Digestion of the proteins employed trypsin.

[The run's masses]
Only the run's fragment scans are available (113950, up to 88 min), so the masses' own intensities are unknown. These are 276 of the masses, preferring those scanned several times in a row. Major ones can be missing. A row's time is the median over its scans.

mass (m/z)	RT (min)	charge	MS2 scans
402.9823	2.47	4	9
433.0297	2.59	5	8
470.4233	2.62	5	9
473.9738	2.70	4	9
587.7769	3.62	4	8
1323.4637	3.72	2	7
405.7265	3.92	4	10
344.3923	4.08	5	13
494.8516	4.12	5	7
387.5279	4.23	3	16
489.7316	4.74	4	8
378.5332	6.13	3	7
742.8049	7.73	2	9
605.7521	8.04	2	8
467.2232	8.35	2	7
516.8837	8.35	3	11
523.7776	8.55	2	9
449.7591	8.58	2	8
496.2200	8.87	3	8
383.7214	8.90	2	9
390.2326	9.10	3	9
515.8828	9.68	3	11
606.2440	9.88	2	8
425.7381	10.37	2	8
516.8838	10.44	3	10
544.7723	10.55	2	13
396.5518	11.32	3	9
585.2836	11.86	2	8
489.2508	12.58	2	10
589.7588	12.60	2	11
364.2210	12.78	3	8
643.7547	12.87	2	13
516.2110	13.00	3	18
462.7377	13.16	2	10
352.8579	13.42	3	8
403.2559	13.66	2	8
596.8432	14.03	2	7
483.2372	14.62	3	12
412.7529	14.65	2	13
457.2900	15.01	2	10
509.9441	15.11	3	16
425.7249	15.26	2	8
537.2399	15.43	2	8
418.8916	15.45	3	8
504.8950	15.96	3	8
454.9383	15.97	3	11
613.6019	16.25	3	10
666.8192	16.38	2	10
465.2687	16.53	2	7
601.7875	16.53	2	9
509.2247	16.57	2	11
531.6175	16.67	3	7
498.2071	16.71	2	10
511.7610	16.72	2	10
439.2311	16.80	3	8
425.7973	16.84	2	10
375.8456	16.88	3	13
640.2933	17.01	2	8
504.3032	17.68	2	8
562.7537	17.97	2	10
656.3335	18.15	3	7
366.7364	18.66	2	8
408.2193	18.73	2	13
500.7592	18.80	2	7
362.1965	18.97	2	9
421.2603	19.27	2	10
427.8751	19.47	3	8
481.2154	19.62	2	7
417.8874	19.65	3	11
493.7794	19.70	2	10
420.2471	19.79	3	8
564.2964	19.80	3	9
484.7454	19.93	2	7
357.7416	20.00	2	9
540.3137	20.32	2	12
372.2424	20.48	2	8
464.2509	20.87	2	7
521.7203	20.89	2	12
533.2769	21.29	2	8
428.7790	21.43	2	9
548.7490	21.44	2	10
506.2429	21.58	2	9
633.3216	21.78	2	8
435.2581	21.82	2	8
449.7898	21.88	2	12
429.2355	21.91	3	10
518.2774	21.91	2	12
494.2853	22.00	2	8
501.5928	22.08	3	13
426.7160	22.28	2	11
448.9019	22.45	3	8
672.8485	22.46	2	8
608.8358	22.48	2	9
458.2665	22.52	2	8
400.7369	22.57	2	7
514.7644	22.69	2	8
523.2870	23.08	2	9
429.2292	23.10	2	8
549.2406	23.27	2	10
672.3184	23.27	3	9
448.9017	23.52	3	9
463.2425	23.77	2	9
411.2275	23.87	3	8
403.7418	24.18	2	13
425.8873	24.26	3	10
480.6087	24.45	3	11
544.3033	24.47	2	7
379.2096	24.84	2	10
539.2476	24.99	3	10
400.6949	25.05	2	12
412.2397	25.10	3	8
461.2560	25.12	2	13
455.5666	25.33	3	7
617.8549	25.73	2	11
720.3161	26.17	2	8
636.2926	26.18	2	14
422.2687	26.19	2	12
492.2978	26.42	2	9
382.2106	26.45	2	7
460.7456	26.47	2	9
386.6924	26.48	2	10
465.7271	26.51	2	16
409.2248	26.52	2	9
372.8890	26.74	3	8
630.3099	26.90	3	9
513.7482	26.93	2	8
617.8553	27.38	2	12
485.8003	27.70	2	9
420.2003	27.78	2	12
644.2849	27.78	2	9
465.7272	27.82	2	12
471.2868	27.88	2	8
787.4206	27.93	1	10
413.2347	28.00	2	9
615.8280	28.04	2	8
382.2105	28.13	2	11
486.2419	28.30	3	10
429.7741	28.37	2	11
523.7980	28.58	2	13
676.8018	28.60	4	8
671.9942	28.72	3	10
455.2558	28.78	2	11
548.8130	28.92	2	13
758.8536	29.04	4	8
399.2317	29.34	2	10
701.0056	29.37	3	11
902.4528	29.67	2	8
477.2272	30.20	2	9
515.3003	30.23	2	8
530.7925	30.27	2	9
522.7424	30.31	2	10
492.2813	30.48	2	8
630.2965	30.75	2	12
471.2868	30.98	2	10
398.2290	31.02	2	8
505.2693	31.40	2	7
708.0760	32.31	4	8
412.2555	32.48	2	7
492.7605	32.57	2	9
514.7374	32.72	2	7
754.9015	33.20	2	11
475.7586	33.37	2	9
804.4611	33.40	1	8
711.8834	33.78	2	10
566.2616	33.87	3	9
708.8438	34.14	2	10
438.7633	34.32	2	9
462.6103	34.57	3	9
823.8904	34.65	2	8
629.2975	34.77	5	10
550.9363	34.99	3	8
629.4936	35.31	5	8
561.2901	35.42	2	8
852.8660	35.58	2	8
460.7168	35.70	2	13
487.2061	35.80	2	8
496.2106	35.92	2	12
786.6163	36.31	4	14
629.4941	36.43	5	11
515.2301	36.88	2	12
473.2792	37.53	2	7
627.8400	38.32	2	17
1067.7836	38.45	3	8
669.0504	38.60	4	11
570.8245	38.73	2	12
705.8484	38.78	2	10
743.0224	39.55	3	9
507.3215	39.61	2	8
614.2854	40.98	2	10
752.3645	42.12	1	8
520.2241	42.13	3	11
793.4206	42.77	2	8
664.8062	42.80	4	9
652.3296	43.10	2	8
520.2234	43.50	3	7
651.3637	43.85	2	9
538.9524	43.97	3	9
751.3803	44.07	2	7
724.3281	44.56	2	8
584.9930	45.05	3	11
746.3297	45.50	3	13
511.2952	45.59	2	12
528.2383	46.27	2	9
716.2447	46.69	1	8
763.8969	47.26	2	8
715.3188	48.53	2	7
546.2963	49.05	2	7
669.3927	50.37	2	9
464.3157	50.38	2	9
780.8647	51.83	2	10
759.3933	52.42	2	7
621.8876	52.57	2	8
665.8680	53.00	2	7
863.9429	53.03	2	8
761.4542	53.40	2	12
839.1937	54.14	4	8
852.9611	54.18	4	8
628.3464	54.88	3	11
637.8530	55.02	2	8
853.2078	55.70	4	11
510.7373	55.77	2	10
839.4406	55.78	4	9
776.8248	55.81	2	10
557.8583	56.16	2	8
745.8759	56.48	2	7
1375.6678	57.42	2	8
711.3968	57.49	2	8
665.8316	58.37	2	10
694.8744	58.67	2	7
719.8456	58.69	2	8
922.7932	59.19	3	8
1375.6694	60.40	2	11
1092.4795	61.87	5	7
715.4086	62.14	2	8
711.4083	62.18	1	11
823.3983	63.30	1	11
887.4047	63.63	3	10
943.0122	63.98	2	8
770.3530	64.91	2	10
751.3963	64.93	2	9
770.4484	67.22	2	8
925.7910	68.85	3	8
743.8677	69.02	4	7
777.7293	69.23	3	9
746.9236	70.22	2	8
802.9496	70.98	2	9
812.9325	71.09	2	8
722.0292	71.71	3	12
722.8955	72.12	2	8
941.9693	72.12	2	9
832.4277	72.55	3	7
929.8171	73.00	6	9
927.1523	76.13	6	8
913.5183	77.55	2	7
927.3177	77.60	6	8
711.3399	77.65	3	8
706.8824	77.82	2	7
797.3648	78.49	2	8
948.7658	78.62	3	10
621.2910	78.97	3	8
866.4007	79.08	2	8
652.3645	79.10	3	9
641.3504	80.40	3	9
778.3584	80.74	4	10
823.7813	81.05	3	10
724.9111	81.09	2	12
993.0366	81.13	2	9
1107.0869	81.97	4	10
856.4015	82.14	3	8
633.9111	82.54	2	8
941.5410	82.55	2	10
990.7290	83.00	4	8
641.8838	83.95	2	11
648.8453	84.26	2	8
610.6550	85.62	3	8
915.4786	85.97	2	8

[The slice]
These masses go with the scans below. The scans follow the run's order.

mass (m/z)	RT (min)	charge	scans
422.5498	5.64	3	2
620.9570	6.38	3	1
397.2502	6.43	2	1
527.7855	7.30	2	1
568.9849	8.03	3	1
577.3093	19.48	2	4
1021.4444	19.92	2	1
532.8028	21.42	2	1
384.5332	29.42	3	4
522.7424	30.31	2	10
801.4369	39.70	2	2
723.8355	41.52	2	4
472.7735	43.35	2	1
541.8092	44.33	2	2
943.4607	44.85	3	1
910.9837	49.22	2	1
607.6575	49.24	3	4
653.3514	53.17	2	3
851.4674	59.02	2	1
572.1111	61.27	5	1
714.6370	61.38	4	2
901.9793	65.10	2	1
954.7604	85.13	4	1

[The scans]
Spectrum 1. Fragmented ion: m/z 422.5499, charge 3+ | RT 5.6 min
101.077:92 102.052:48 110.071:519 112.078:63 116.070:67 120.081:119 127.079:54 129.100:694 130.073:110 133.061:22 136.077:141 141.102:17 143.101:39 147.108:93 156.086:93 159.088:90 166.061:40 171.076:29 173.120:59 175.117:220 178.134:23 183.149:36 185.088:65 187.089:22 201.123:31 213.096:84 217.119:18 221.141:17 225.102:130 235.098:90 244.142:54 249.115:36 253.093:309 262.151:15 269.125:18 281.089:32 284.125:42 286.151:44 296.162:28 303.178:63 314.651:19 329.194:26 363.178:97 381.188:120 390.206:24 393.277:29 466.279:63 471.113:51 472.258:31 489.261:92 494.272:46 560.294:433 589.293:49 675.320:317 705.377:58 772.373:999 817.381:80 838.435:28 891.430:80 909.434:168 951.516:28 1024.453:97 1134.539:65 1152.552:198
Shortlist:
1. LKDHPDAWQR, near certain
Fragment assignments: 175.12 is y1; 303.18 is y2; 489.26 is y3; 560.29 is y4; 675.32 is y5; 772.37 is y6; 909.43 is y7; 1024.45 is y8; 1152.55 is y9; 494.27 is b4; 296.16 is b5^2; 286.15 is y2-17; 891.43 is y7-18; 1134.54 is y9-18; 466.28 is a4; 253.09 is DH internal; 284.13 is PDA internal; 381.19 is KDH internal; 110.07 is H immonium

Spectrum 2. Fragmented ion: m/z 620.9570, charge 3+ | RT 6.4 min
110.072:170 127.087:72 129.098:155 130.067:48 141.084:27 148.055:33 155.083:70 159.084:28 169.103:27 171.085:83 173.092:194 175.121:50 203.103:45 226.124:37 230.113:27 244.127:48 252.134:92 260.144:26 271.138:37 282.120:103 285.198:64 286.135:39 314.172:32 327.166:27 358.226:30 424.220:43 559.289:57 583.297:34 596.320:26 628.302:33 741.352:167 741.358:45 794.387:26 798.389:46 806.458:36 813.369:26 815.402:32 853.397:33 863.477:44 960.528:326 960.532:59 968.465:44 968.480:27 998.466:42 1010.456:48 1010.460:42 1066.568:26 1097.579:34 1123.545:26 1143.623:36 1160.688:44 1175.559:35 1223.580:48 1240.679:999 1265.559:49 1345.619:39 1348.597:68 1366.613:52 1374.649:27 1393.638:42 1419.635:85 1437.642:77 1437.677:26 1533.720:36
Shortlist:
1. LTVASHEEM(ox)HNTAPPGPG, likely
2. LTVASHEEMH(ox)NTAPPGPG, long shot
The site of the modification is ambiguous.
Fragment assignments (first sequence): 173.09 is y2; 230.11 is y3; 327.17 is y4; 424.22 is y5; 1265.56 is b11; 1366.61 is b12; 1437.64 is b13; 155.08 is y2-18; 1348.60 is b12-18; 1419.64 is b13-18; 110.07 is H immonium

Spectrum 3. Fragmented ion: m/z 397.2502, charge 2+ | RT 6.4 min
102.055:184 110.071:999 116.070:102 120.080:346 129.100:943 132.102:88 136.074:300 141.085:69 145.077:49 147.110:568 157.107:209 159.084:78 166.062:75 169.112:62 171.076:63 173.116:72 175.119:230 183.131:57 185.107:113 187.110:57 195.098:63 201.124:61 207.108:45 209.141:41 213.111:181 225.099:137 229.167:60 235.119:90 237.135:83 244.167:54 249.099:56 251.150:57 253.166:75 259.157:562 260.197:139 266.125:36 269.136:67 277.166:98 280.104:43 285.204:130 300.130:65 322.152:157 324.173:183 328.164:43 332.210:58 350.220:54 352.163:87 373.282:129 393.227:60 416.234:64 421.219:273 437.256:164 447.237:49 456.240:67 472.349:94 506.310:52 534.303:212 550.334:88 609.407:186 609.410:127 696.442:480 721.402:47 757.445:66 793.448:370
Shortlist:
1. SHPVLLK, toss-up
2. SHVPLLK, long shot
These differ by one swap of neighbours.
Fragment assignments (first sequence): 260.20 is y2; 373.28 is y3; 472.35 is y4; 285.20 is y5^2; 225.10 is b2; 322.15 is b3; 421.22 is b4; 534.30 is b5; 393.23 is a4; 506.31 is a5; 110.07 is H immonium

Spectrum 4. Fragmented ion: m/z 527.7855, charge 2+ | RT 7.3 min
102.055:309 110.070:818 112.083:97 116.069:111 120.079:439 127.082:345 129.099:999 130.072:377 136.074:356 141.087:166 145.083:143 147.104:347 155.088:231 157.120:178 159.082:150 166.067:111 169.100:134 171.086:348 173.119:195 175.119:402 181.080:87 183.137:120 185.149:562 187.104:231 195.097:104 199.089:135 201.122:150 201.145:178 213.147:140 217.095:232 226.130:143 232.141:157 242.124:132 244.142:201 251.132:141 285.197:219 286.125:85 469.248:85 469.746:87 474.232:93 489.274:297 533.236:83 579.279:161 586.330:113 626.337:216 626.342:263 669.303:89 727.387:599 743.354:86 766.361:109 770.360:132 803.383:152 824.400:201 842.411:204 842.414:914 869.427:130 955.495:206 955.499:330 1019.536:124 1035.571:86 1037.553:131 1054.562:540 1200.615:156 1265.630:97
Shortlist:
1. VLDTHNSLR, near certain
Fragment assignments: 175.12 is y1; 489.27 is y4; 626.34 is y5; 727.39 is y6; 842.41 is y7; 955.50 is y8; 824.40 is y7-18; 469.25 is y8-18^2; 1054.56 is precursor; 110.07 is H immonium; 469.75 is y8-18^2 M+1

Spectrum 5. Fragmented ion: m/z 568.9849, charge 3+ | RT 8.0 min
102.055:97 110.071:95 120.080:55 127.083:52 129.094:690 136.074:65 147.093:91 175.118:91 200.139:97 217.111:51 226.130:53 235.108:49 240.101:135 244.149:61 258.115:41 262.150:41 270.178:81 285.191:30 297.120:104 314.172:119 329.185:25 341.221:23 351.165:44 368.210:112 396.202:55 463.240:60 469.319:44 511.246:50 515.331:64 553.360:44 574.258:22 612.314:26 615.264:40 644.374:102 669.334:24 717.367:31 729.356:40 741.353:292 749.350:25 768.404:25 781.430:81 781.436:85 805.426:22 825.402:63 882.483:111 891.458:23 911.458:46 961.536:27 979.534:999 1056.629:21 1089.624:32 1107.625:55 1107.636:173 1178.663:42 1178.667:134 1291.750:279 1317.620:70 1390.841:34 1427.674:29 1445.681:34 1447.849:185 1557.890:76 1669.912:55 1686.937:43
Shortlist:
1. EQGVLAKPTHENIIR, near certain
Fragment assignments: 175.12 is y1; 515.33 is y4; 644.37 is y5; 781.43 is y6; 882.48 is y7; 979.53 is y8; 1107.63 is y9; 1178.66 is y10; 1291.75 is y11; 1390.84 is y12; 1447.85 is y13; 314.17 is y5-17^2; 961.54 is y8-18; 1089.62 is y9-18; 1557.89 is y14-18; 240.10 is b2-18; 297.12 is b3-18; 102.06 is a1; 200.14 is AK internal; 341.22 is NII internal; 110.07 is H immonium

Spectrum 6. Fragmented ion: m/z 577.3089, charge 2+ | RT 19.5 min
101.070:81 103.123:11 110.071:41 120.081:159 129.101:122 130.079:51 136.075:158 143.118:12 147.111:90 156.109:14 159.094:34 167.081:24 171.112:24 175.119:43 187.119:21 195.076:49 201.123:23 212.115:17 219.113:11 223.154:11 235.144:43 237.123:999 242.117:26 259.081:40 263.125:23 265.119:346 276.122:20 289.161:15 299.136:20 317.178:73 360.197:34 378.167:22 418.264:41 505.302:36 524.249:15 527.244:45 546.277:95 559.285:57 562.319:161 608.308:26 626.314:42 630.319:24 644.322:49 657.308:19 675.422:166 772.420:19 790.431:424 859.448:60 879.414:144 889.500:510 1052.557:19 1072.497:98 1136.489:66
Shortlist:
1. TYVDLGSTAVK, near certain
Fragment assignments: 147.11 is y1; 418.26 is y4; 505.30 is y5; 562.32 is y6; 790.43 is y8; 889.50 is y9; 1052.56 is y10; 265.12 is b2; 129.10 is y1-18; 772.42 is y8-18; 237.12 is a2; 143.12 is LG-28 internal; 171.11 is LG internal; 378.17 is YVD internal; 136.08 is Y immonium

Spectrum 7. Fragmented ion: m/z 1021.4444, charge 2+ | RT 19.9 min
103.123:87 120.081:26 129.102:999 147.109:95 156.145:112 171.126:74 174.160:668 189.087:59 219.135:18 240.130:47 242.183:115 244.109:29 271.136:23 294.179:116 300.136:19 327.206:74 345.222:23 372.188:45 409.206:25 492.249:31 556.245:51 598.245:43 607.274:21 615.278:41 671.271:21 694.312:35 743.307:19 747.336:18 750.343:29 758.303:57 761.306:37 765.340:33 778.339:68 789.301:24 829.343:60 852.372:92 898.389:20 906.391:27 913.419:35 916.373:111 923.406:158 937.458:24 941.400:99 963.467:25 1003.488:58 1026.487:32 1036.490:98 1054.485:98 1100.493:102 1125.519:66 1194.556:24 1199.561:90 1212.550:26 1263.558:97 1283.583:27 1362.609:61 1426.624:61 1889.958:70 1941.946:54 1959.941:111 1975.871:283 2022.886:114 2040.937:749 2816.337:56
Shortlist:
1. KQDNEYYIASASDM(ox)DFK with an M+1 precursor, near certain
Fragment assignments: 294.18 is y2; 409.21 is y3; 556.25 is y4; 671.27 is y5; 758.30 is y6; 829.34 is y7; 916.37 is y8; 1100.49 is y10; 1263.56 is y11; 1426.62 is y12; 372.19 is b3; 615.28 is b5; 778.34 is b6; 941.40 is b7; 1054.49 is b8; 1125.52 is b9; 1212.55 is b10; 1283.58 is b11; 129.10 is y1-18; 492.25 is y4-64; 607.27 is y5-64; 765.34 is y7-64; 852.37 is y8-64; 923.41 is y9-64; 1036.49 is y10-64; 1199.56 is y11-64; 598.25 is b5-17; 761.31 is b6-17; 750.34 is a6; 1026.49 is a8; 120.08 is F immonium

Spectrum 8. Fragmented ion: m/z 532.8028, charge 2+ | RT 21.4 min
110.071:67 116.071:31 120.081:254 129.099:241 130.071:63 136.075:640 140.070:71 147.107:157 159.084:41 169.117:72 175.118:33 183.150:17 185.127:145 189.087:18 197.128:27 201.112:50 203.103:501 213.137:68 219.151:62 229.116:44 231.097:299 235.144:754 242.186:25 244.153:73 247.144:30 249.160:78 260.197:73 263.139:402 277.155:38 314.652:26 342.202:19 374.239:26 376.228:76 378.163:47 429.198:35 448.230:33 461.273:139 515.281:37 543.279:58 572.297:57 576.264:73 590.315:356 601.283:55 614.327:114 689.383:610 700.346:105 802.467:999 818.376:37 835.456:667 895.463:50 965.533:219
Shortlist:
1. VYLVESNLK, near certain
Fragment assignments: 260.20 is y2; 374.24 is y3; 461.27 is y4; 590.32 is y5; 689.38 is y6; 802.47 is y7; 965.53 is y8; 263.14 is b2; 242.19 is y2-18; 235.14 is a2; 229.12 is VE internal; 249.16 is YL-28 internal; 277.16 is YL internal; 342.20 is LVE internal; 136.08 is Y immonium

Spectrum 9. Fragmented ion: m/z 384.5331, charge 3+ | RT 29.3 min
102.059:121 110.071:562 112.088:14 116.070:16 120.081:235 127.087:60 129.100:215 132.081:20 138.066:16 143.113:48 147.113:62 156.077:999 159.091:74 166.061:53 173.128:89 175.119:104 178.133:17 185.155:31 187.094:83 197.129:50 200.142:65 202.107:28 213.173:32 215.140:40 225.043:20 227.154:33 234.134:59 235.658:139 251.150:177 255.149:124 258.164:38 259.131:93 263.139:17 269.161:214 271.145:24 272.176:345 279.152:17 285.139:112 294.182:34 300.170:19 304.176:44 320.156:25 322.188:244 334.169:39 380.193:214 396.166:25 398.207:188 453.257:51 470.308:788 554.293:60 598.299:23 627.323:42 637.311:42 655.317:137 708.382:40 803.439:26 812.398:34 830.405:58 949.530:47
Shortlist:
1. ALHFEGVEIH, near certain
Fragment assignments: 156.08 is y1; 269.16 is y2; 398.21 is y3; 554.29 is y5; 830.41 is y7; 322.19 is b3; 598.30 is b5; 655.32 is b6; 138.07 is y1-18; 251.15 is y2-18; 380.19 is y3-18; 812.40 is y7-18; 304.18 is b3-18; 637.31 is b6-18; 627.32 is a6; 110.07 is H immonium; 120.08 is F immonium

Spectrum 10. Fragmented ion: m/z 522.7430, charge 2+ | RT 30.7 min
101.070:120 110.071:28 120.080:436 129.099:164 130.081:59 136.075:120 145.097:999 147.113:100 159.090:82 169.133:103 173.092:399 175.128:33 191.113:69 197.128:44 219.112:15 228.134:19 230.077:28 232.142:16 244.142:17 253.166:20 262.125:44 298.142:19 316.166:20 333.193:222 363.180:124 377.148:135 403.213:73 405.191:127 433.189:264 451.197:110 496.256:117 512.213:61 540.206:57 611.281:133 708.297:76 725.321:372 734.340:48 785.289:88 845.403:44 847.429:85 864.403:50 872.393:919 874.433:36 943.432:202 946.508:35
Shortlist:
1. TAFNDYWK, near certain
Fragment assignments: 147.11 is y1; 333.19 is y2; 496.26 is y3; 611.28 is y4; 725.32 is y5; 872.39 is y6; 943.43 is y7; 173.09 is b2; 316.17 is y2-17; 708.30 is y5-17; 145.10 is a2; 219.11 is AF internal; 230.08 is ND internal; 377.15 is FND internal; 540.21 is FNDY internal; 120.08 is F immonium; 136.08 is Y immonium; 159.09 is W immonium

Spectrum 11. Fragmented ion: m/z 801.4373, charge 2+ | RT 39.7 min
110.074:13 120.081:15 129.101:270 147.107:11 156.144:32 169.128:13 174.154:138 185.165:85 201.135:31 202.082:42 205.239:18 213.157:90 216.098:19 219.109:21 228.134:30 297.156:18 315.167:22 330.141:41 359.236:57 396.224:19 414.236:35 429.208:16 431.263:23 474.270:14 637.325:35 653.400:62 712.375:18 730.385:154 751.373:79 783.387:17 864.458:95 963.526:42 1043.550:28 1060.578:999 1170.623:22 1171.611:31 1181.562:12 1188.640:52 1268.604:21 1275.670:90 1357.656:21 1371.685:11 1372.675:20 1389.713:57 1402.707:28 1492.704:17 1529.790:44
Shortlist:
1. VLNSQPVLNYDALR, near certain
Fragment assignments: 359.24 is y3; 474.27 is y4; 637.33 is y5; 751.37 is y6; 864.46 is y7; 963.53 is y8; 1060.58 is y9; 1188.64 is y10; 1275.67 is y11; 1389.71 is y12; 213.16 is b2; 414.24 is b4; 1043.55 is y9-17; 1170.62 is y10-18; 1171.61 is y10-17; 1372.68 is y12-17; 396.22 is b4-18; 185.17 is a2; 202.08 is NS internal; 216.10 is SQ internal; 228.13 is LN internal; 297.16 is LNS-18 internal; 315.17 is LNS internal; 330.14 is NSQ internal

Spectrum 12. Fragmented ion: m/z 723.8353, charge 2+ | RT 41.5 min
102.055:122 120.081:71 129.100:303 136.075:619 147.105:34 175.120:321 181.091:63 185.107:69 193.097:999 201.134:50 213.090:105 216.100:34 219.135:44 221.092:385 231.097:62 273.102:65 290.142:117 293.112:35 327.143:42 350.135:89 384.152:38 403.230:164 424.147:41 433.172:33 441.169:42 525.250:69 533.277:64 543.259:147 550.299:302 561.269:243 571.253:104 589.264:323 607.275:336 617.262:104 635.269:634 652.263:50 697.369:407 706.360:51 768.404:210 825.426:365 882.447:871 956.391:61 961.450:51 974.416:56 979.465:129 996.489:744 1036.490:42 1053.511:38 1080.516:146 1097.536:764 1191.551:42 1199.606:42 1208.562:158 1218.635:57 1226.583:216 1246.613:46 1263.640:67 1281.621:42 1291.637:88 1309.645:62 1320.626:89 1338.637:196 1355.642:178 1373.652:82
Shortlist:
1. GYETNGGAFFLDR, near certain
Fragment assignments: 175.12 is y1; 290.14 is y2; 403.23 is y3; 550.30 is y4; 697.37 is y5; 768.40 is y6; 825.43 is y7; 882.45 is y8; 996.49 is y9; 1097.54 is y10; 1226.58 is y11; 221.09 is b2; 350.14 is b3; 533.28 is y4-17; 979.47 is y9-17; 1080.52 is y10-17; 1208.56 is y11-18; 433.17 is b4-18; 193.10 is a2; 216.10 is TN internal; 231.10 is ET internal; 293.11 is YE internal; 102.06 is E immonium; 120.08 is F immonium; 136.08 is Y immonium

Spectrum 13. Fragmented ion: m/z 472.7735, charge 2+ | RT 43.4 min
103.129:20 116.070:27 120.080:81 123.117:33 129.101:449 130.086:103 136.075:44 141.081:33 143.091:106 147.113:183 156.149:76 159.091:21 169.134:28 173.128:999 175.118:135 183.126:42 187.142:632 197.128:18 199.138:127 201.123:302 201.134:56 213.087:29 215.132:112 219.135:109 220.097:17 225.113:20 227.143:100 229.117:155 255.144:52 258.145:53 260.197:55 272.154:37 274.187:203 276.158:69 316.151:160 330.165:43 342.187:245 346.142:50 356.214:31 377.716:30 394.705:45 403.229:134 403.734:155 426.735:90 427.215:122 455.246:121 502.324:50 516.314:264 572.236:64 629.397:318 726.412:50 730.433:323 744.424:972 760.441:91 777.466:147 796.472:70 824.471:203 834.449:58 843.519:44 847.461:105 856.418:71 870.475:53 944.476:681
Shortlist:
1. SLDLLEVR, near certain
Fragment assignments: 175.12 is y1; 274.19 is y2; 403.23 is y3; 516.31 is y4; 629.40 is y5; 744.42 is y6; 201.12 is b2; 316.15 is b3; 726.41 is y6-18; 173.13 is a2

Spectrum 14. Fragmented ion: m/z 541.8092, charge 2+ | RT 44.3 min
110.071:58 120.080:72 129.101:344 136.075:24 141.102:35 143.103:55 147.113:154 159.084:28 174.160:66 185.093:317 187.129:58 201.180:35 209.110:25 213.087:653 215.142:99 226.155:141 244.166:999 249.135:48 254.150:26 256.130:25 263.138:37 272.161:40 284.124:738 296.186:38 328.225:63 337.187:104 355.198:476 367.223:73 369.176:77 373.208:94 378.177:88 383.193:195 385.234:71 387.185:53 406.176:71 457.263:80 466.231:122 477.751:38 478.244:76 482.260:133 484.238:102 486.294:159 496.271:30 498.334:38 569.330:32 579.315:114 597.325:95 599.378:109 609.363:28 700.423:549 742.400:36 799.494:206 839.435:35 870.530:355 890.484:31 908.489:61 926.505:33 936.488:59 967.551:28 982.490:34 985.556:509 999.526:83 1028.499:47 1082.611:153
Shortlist:
1. LSGEPILEPK, near certain
Fragment assignments: 147.11 is y1; 244.17 is y2; 373.21 is y3; 486.29 is y4; 599.38 is y5; 387.19 is b4; 484.24 is b5; 597.33 is b6; 839.44 is b8; 936.49 is b9; 129.10 is y1-18; 226.16 is y2-18; 355.20 is y3-18; 369.18 is b4-18; 466.23 is b5-18; 579.32 is b6-18; 569.33 is a6; 1082.61 is precursor; 284.12 is GEP internal

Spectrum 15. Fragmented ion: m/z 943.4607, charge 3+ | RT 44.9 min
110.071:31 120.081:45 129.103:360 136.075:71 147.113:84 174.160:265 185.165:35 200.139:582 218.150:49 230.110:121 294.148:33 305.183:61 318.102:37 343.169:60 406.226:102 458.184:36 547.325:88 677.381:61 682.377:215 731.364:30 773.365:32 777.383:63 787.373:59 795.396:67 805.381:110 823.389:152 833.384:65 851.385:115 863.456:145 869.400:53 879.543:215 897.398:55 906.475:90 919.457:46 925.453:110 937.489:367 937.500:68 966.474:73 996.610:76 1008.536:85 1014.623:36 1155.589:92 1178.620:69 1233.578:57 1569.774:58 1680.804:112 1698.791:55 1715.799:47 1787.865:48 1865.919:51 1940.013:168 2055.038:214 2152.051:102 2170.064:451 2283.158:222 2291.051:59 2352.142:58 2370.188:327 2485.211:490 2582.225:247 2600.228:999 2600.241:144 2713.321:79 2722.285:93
Shortlist:
1. NLDDSIDDEKLREEFAPYGTITSAK with an M+1 precursor, near certain
Fragment assignments: 147.11 is y1; 218.15 is y2; 305.18 is y3; 406.23 is y4; 677.38 is y7; 937.50 is y9; 1008.54 is y10; 1940.01 is y17; 2055.04 is y18; 2170.06 is y19; 2283.16 is y20; 2370.19 is y21; 2485.21 is y22; 2600.24 is y23; 2713.32 is y24; 458.18 is b4; 129.10 is y1-18; 2152.05 is y19-18; 2582.23 is y23-18; 2291.05 is b20-18; 200.14 is a2; 120.08 is F immonium; 136.08 is Y immonium

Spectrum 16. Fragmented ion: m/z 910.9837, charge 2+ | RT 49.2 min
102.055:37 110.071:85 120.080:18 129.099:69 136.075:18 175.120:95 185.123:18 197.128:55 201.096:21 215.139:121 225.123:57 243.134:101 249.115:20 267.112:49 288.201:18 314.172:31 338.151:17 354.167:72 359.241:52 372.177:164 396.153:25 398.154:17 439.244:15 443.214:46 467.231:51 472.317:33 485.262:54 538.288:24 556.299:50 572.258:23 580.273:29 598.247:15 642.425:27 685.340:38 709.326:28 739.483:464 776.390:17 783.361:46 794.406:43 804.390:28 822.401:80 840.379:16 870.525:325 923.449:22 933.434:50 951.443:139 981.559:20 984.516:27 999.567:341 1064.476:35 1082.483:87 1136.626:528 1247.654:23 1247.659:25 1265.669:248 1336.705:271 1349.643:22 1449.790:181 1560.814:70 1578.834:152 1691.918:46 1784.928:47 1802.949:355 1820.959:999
Shortlist:
1. EIELAEHEMPGLIAIR, near certain
Fragment assignments: 175.12 is y1; 288.20 is y2; 359.24 is y3; 642.43 is y6; 739.48 is y7; 870.53 is y8; 999.57 is y9; 1136.63 is y10; 1265.67 is y11; 1336.71 is y12; 1449.79 is y13; 1578.83 is y14; 1691.92 is y15; 243.13 is b2; 372.18 is b3; 485.26 is b4; 556.30 is b5; 685.34 is b6; 822.40 is b7; 951.44 is b8; 1082.48 is b9; 1349.64 is b12; 981.56 is y9-18; 1247.66 is y11-18; 1560.81 is y14-18; 225.12 is b2-18; 354.17 is b3-18; 538.29 is b5-18; 804.39 is b7-18; 933.43 is b8-18; 1064.48 is b9-18; 102.06 is a1; 215.14 is a2; 794.41 is a7; 923.45 is a8; 1820.96 is precursor; 267.11 is EH internal; 314.17 is ELA internal; 396.15 is EHE internal; 443.21 is ELAE internal; 110.07 is H immonium

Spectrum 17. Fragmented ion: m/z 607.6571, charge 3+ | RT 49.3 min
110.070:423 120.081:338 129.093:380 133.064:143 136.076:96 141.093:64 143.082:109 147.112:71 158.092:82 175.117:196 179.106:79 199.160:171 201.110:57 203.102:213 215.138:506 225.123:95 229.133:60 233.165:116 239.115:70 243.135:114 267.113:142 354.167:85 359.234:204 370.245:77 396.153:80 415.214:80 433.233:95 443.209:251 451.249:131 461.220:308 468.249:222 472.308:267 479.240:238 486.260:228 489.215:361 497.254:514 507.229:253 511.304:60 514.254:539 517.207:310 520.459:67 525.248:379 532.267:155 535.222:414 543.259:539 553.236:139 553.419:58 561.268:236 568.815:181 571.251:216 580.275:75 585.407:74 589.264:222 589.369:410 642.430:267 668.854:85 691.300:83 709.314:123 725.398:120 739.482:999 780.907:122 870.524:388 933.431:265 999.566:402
The same neutral mass as scan 16, at another charge and at about the same time. Shared peaks include scan 16's b2, y1, y6, y7, y8 and y9.
Shortlist:
1. EIELAEHEMPGLIAIR, near certain
Fragment assignments: 175.12 is y1; 585.41 is y5; 642.43 is y6; 739.48 is y7; 370.25 is y7^2; 870.52 is y8; 999.57 is y9; 568.82 is y10^2; 668.85 is y12^2; 725.40 is y13^2; 243.14 is b2; 158.09 is y1-17; 780.91 is y14-18^2; 225.12 is b2-18; 354.17 is b3-18; 933.43 is b8-18; 215.14 is a2; 396.15 is EHE internal; 110.07 is H immonium

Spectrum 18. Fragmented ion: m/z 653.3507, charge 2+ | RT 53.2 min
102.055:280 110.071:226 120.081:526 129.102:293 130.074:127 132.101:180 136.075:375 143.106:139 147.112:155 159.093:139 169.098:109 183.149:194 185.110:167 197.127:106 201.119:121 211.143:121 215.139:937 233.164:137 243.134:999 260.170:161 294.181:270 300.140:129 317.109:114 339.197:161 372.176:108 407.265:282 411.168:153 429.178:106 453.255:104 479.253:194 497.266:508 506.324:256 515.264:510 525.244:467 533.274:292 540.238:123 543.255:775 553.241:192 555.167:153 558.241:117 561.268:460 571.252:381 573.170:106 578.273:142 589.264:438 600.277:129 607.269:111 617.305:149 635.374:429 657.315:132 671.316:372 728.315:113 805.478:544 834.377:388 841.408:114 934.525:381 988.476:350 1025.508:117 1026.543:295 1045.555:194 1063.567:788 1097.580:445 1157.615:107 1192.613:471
Shortlist:
1. IEEEGIEVLFK, near certain
Fragment assignments: 147.11 is y1; 294.18 is y2; 407.27 is y3; 635.37 is y5; 805.48 is y7; 934.53 is y8; 1063.57 is y9; 1192.61 is y10; 243.13 is b2; 372.18 is b3; 558.24 is b5; 671.32 is b6; 129.10 is y1-18; 1045.56 is y9-18; 215.14 is a2; 102.06 is E immonium; 120.08 is F immonium

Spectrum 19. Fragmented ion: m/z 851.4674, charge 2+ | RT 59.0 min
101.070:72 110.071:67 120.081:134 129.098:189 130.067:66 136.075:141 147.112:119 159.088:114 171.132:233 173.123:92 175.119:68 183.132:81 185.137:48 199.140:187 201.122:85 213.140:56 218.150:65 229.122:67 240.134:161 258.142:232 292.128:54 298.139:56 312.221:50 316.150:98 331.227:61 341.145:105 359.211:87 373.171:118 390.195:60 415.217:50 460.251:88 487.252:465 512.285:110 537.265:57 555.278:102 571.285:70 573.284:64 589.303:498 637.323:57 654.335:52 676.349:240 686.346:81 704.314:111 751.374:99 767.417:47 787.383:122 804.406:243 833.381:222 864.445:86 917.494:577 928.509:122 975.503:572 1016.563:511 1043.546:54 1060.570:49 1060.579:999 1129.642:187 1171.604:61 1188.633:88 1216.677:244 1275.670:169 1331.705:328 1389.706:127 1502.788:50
Shortlist:
1. IGSLDSLVLQSEELAK, near certain
Fragment assignments: 147.11 is y1; 218.15 is y2; 331.23 is y3; 676.35 is y6; 804.41 is y7; 917.49 is y8; 1016.56 is y9; 1129.64 is y10; 1216.68 is y11; 1331.71 is y12; 258.14 is b3; 573.28 is b6; 201.12 is y2-17; 787.38 is y7-17; 240.13 is b3-18; 555.28 is b6-18; 767.42 is b8-18; 298.14 is SLD-18 internal; 316.15 is SLD internal; 373.17 is GSLD internal; 415.22 is DSLV internal; 101.07 is Q immonium

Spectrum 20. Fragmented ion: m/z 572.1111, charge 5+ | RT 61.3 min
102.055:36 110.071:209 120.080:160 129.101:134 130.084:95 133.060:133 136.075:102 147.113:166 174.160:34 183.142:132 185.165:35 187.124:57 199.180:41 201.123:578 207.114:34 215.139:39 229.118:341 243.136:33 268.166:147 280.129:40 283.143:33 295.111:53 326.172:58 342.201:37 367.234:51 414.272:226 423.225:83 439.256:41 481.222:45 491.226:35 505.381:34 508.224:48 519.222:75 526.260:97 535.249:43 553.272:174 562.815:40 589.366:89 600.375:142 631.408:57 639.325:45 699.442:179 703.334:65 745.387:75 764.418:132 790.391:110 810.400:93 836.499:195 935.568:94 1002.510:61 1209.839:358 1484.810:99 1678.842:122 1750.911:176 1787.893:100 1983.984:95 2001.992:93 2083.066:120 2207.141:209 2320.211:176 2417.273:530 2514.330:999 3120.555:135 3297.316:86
Shortlist:
1. DLIPPLDILDHEKEYEVHVSVPGIK with an M+1 precursor, near certain
Fragment assignments: 147.11 is y1; 414.27 is y4; 600.38 is y6; 699.44 is y7; 836.50 is y8; 935.57 is y9; 1484.81 is y13; 1750.91 is y15; 2207.14 is y19; 2320.21 is y20; 2417.27 is y21; 2514.33 is y22; 229.12 is b2; 342.20 is b3; 439.26 is b4; 764.42 is b7; 129.10 is y1-18; 130.08 is y1-17; 201.12 is a2; 268.17 is PGI internal; 326.17 is PLD internal; 367.23 is VPGI internal; 423.23 is PPLD internal; 102.06 is E immonium; 110.07 is H immonium; 136.08 is Y immonium

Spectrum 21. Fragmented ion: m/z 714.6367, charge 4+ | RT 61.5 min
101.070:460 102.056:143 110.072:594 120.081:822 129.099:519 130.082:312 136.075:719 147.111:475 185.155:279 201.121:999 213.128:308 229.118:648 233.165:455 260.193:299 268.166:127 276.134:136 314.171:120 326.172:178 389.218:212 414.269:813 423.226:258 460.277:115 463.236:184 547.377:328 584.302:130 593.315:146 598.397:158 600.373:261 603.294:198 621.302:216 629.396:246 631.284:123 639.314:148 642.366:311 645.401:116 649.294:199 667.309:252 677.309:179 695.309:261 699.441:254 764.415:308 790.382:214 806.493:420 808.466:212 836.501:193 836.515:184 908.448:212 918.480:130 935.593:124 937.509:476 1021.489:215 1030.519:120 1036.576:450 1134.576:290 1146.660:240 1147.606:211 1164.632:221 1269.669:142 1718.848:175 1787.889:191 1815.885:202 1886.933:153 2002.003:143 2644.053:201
Shortlist:
1. DLIPPLDILDHEKEYEVHVSVPGIK, very likely
Fragment assignments: 147.11 is y1; 260.19 is y2; 414.27 is y4; 600.37 is y6; 699.44 is y7; 836.50 is y8; 584.30 is y15^3; 229.12 is b2; 764.42 is b7; 2002.00 is b17-18; 201.12 is a2; 268.17 is PGI internal; 326.17 is PLD internal; 102.06 is E immonium; 110.07 is H immonium; 136.08 is Y immonium

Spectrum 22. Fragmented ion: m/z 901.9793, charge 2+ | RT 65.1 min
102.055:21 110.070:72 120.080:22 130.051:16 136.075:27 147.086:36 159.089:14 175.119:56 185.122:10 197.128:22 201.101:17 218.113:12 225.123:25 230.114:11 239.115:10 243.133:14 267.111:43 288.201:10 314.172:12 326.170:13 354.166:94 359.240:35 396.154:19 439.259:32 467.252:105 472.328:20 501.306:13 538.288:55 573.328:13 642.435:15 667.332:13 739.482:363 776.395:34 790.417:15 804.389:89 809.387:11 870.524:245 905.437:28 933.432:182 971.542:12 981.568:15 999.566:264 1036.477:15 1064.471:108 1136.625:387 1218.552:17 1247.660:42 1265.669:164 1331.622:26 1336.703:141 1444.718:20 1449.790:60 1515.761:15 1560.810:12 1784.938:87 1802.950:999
Compared with scan 17, the neutral mass is about 18.01 Da lighter. Shared peaks include that scan's b2, y1, y6, y7, y8 and y9.
Shortlist:
1. EIE(-h2o)LAEHEMPGLIAIR, very likely
Fragment assignments: 175.12 is y1; 288.20 is y2; 359.24 is y3; 472.33 is y4; 642.44 is y6; 739.48 is y7; 870.52 is y8; 999.57 is y9; 1136.63 is y10; 1265.67 is y11; 1336.70 is y12; 1449.79 is y13; 1560.81 is y14; 243.13 is b2; 354.17 is b3; 467.25 is b4; 538.29 is b5; 667.33 is b6; 804.39 is b7; 933.43 is b8; 1064.47 is b9; 1218.55 is b11; 1331.62 is b12; 1444.72 is b13; 1515.76 is b14; 1247.66 is y11-18; 225.12 is b2-18; 102.06 is a1; 326.17 is a3; 439.26 is a4; 776.40 is a7; 905.44 is a8; 1036.48 is a9; 1802.95 is precursor; 239.12 is EH-28 internal; 267.11 is EH internal; 314.17 is LAE internal; 396.15 is EHE internal; 110.07 is H immonium

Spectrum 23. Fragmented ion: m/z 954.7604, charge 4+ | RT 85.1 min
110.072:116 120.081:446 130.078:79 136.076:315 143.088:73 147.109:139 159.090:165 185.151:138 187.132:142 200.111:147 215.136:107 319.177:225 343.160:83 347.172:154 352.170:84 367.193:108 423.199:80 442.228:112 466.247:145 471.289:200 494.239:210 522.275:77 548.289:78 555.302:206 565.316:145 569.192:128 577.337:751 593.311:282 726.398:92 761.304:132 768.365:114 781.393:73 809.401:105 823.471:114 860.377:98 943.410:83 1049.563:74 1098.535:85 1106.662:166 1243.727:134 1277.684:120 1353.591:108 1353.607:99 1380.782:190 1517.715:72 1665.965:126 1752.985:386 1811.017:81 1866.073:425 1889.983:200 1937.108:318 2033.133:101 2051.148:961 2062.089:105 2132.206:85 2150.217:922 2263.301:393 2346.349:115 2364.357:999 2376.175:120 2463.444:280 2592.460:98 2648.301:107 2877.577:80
Shortlist:
1. AAGFFVSTGTGGGNEVTIVNALSTLAHHGIIFVPLGYK, near certain
Fragment assignments: 367.19 is y3; 577.34 is y5; 823.47 is y7; 1106.66 is y10; 1243.73 is y11; 1380.78 is y12; 1665.97 is y15; 1752.99 is y16; 1866.07 is y17; 1937.11 is y18; 2051.15 is y19; 2150.22 is y20; 2263.30 is y21; 2364.36 is y22; 2463.44 is y23; 2592.46 is y24; 2877.58 is y28; 347.17 is b4; 494.24 is b5; 593.31 is b6; 781.39 is b8; 1353.61 is b15; 2033.13 is y19-18; 2132.21 is y20-18; 2346.35 is y22-18; 319.18 is a4; 466.25 is a5; 565.32 is a6; 343.16 is NEV internal; 110.07 is H immonium; 120.08 is F immonium; 136.08 is Y immonium

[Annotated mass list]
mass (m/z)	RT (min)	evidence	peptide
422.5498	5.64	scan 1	LKDHPDAWQR
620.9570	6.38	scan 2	LTVASHEEM(ox)HNTAPPGPG (site uncertain)
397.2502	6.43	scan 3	SHPVLLK (only a guess)
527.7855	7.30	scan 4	VLDTHNSLR
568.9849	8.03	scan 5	EQGVLAKPTHENIIR
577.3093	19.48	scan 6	TYVDLGSTAVK
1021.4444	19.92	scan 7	KQDNEYYIASASDM(ox)DFK with an M+1 precursor
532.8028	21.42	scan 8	VYLVESNLK
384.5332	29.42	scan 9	ALHFEGVEIH
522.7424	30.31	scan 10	TAFNDYWK
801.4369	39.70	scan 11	VLNSQPVLNYDALR
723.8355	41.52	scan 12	GYETNGGAFFLDR
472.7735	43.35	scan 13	SLDLLEVR
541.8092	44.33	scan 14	LSGEPILEPK
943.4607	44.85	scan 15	NLDDSIDDEKLREEFAPYGTITSAK with an M+1 precursor
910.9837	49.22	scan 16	EIELAEHEMPGLIAIR
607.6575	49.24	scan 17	EIELAEHEMPGLIAIR
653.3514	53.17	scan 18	IEEEGIEVLFK
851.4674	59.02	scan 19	IGSLDSLVLQSEELAK
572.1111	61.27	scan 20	DLIPPLDILDHEKEYEVHVSVPGIK with an M+1 precursor
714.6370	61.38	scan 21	DLIPPLDILDHEKEYEVHVSVPGIK
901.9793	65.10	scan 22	EIE(-h2o)LAEHEMPGLIAIR
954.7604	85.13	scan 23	AAGFFVSTGTGGGNEVTIVNALSTLAHHGIIFVPLGYK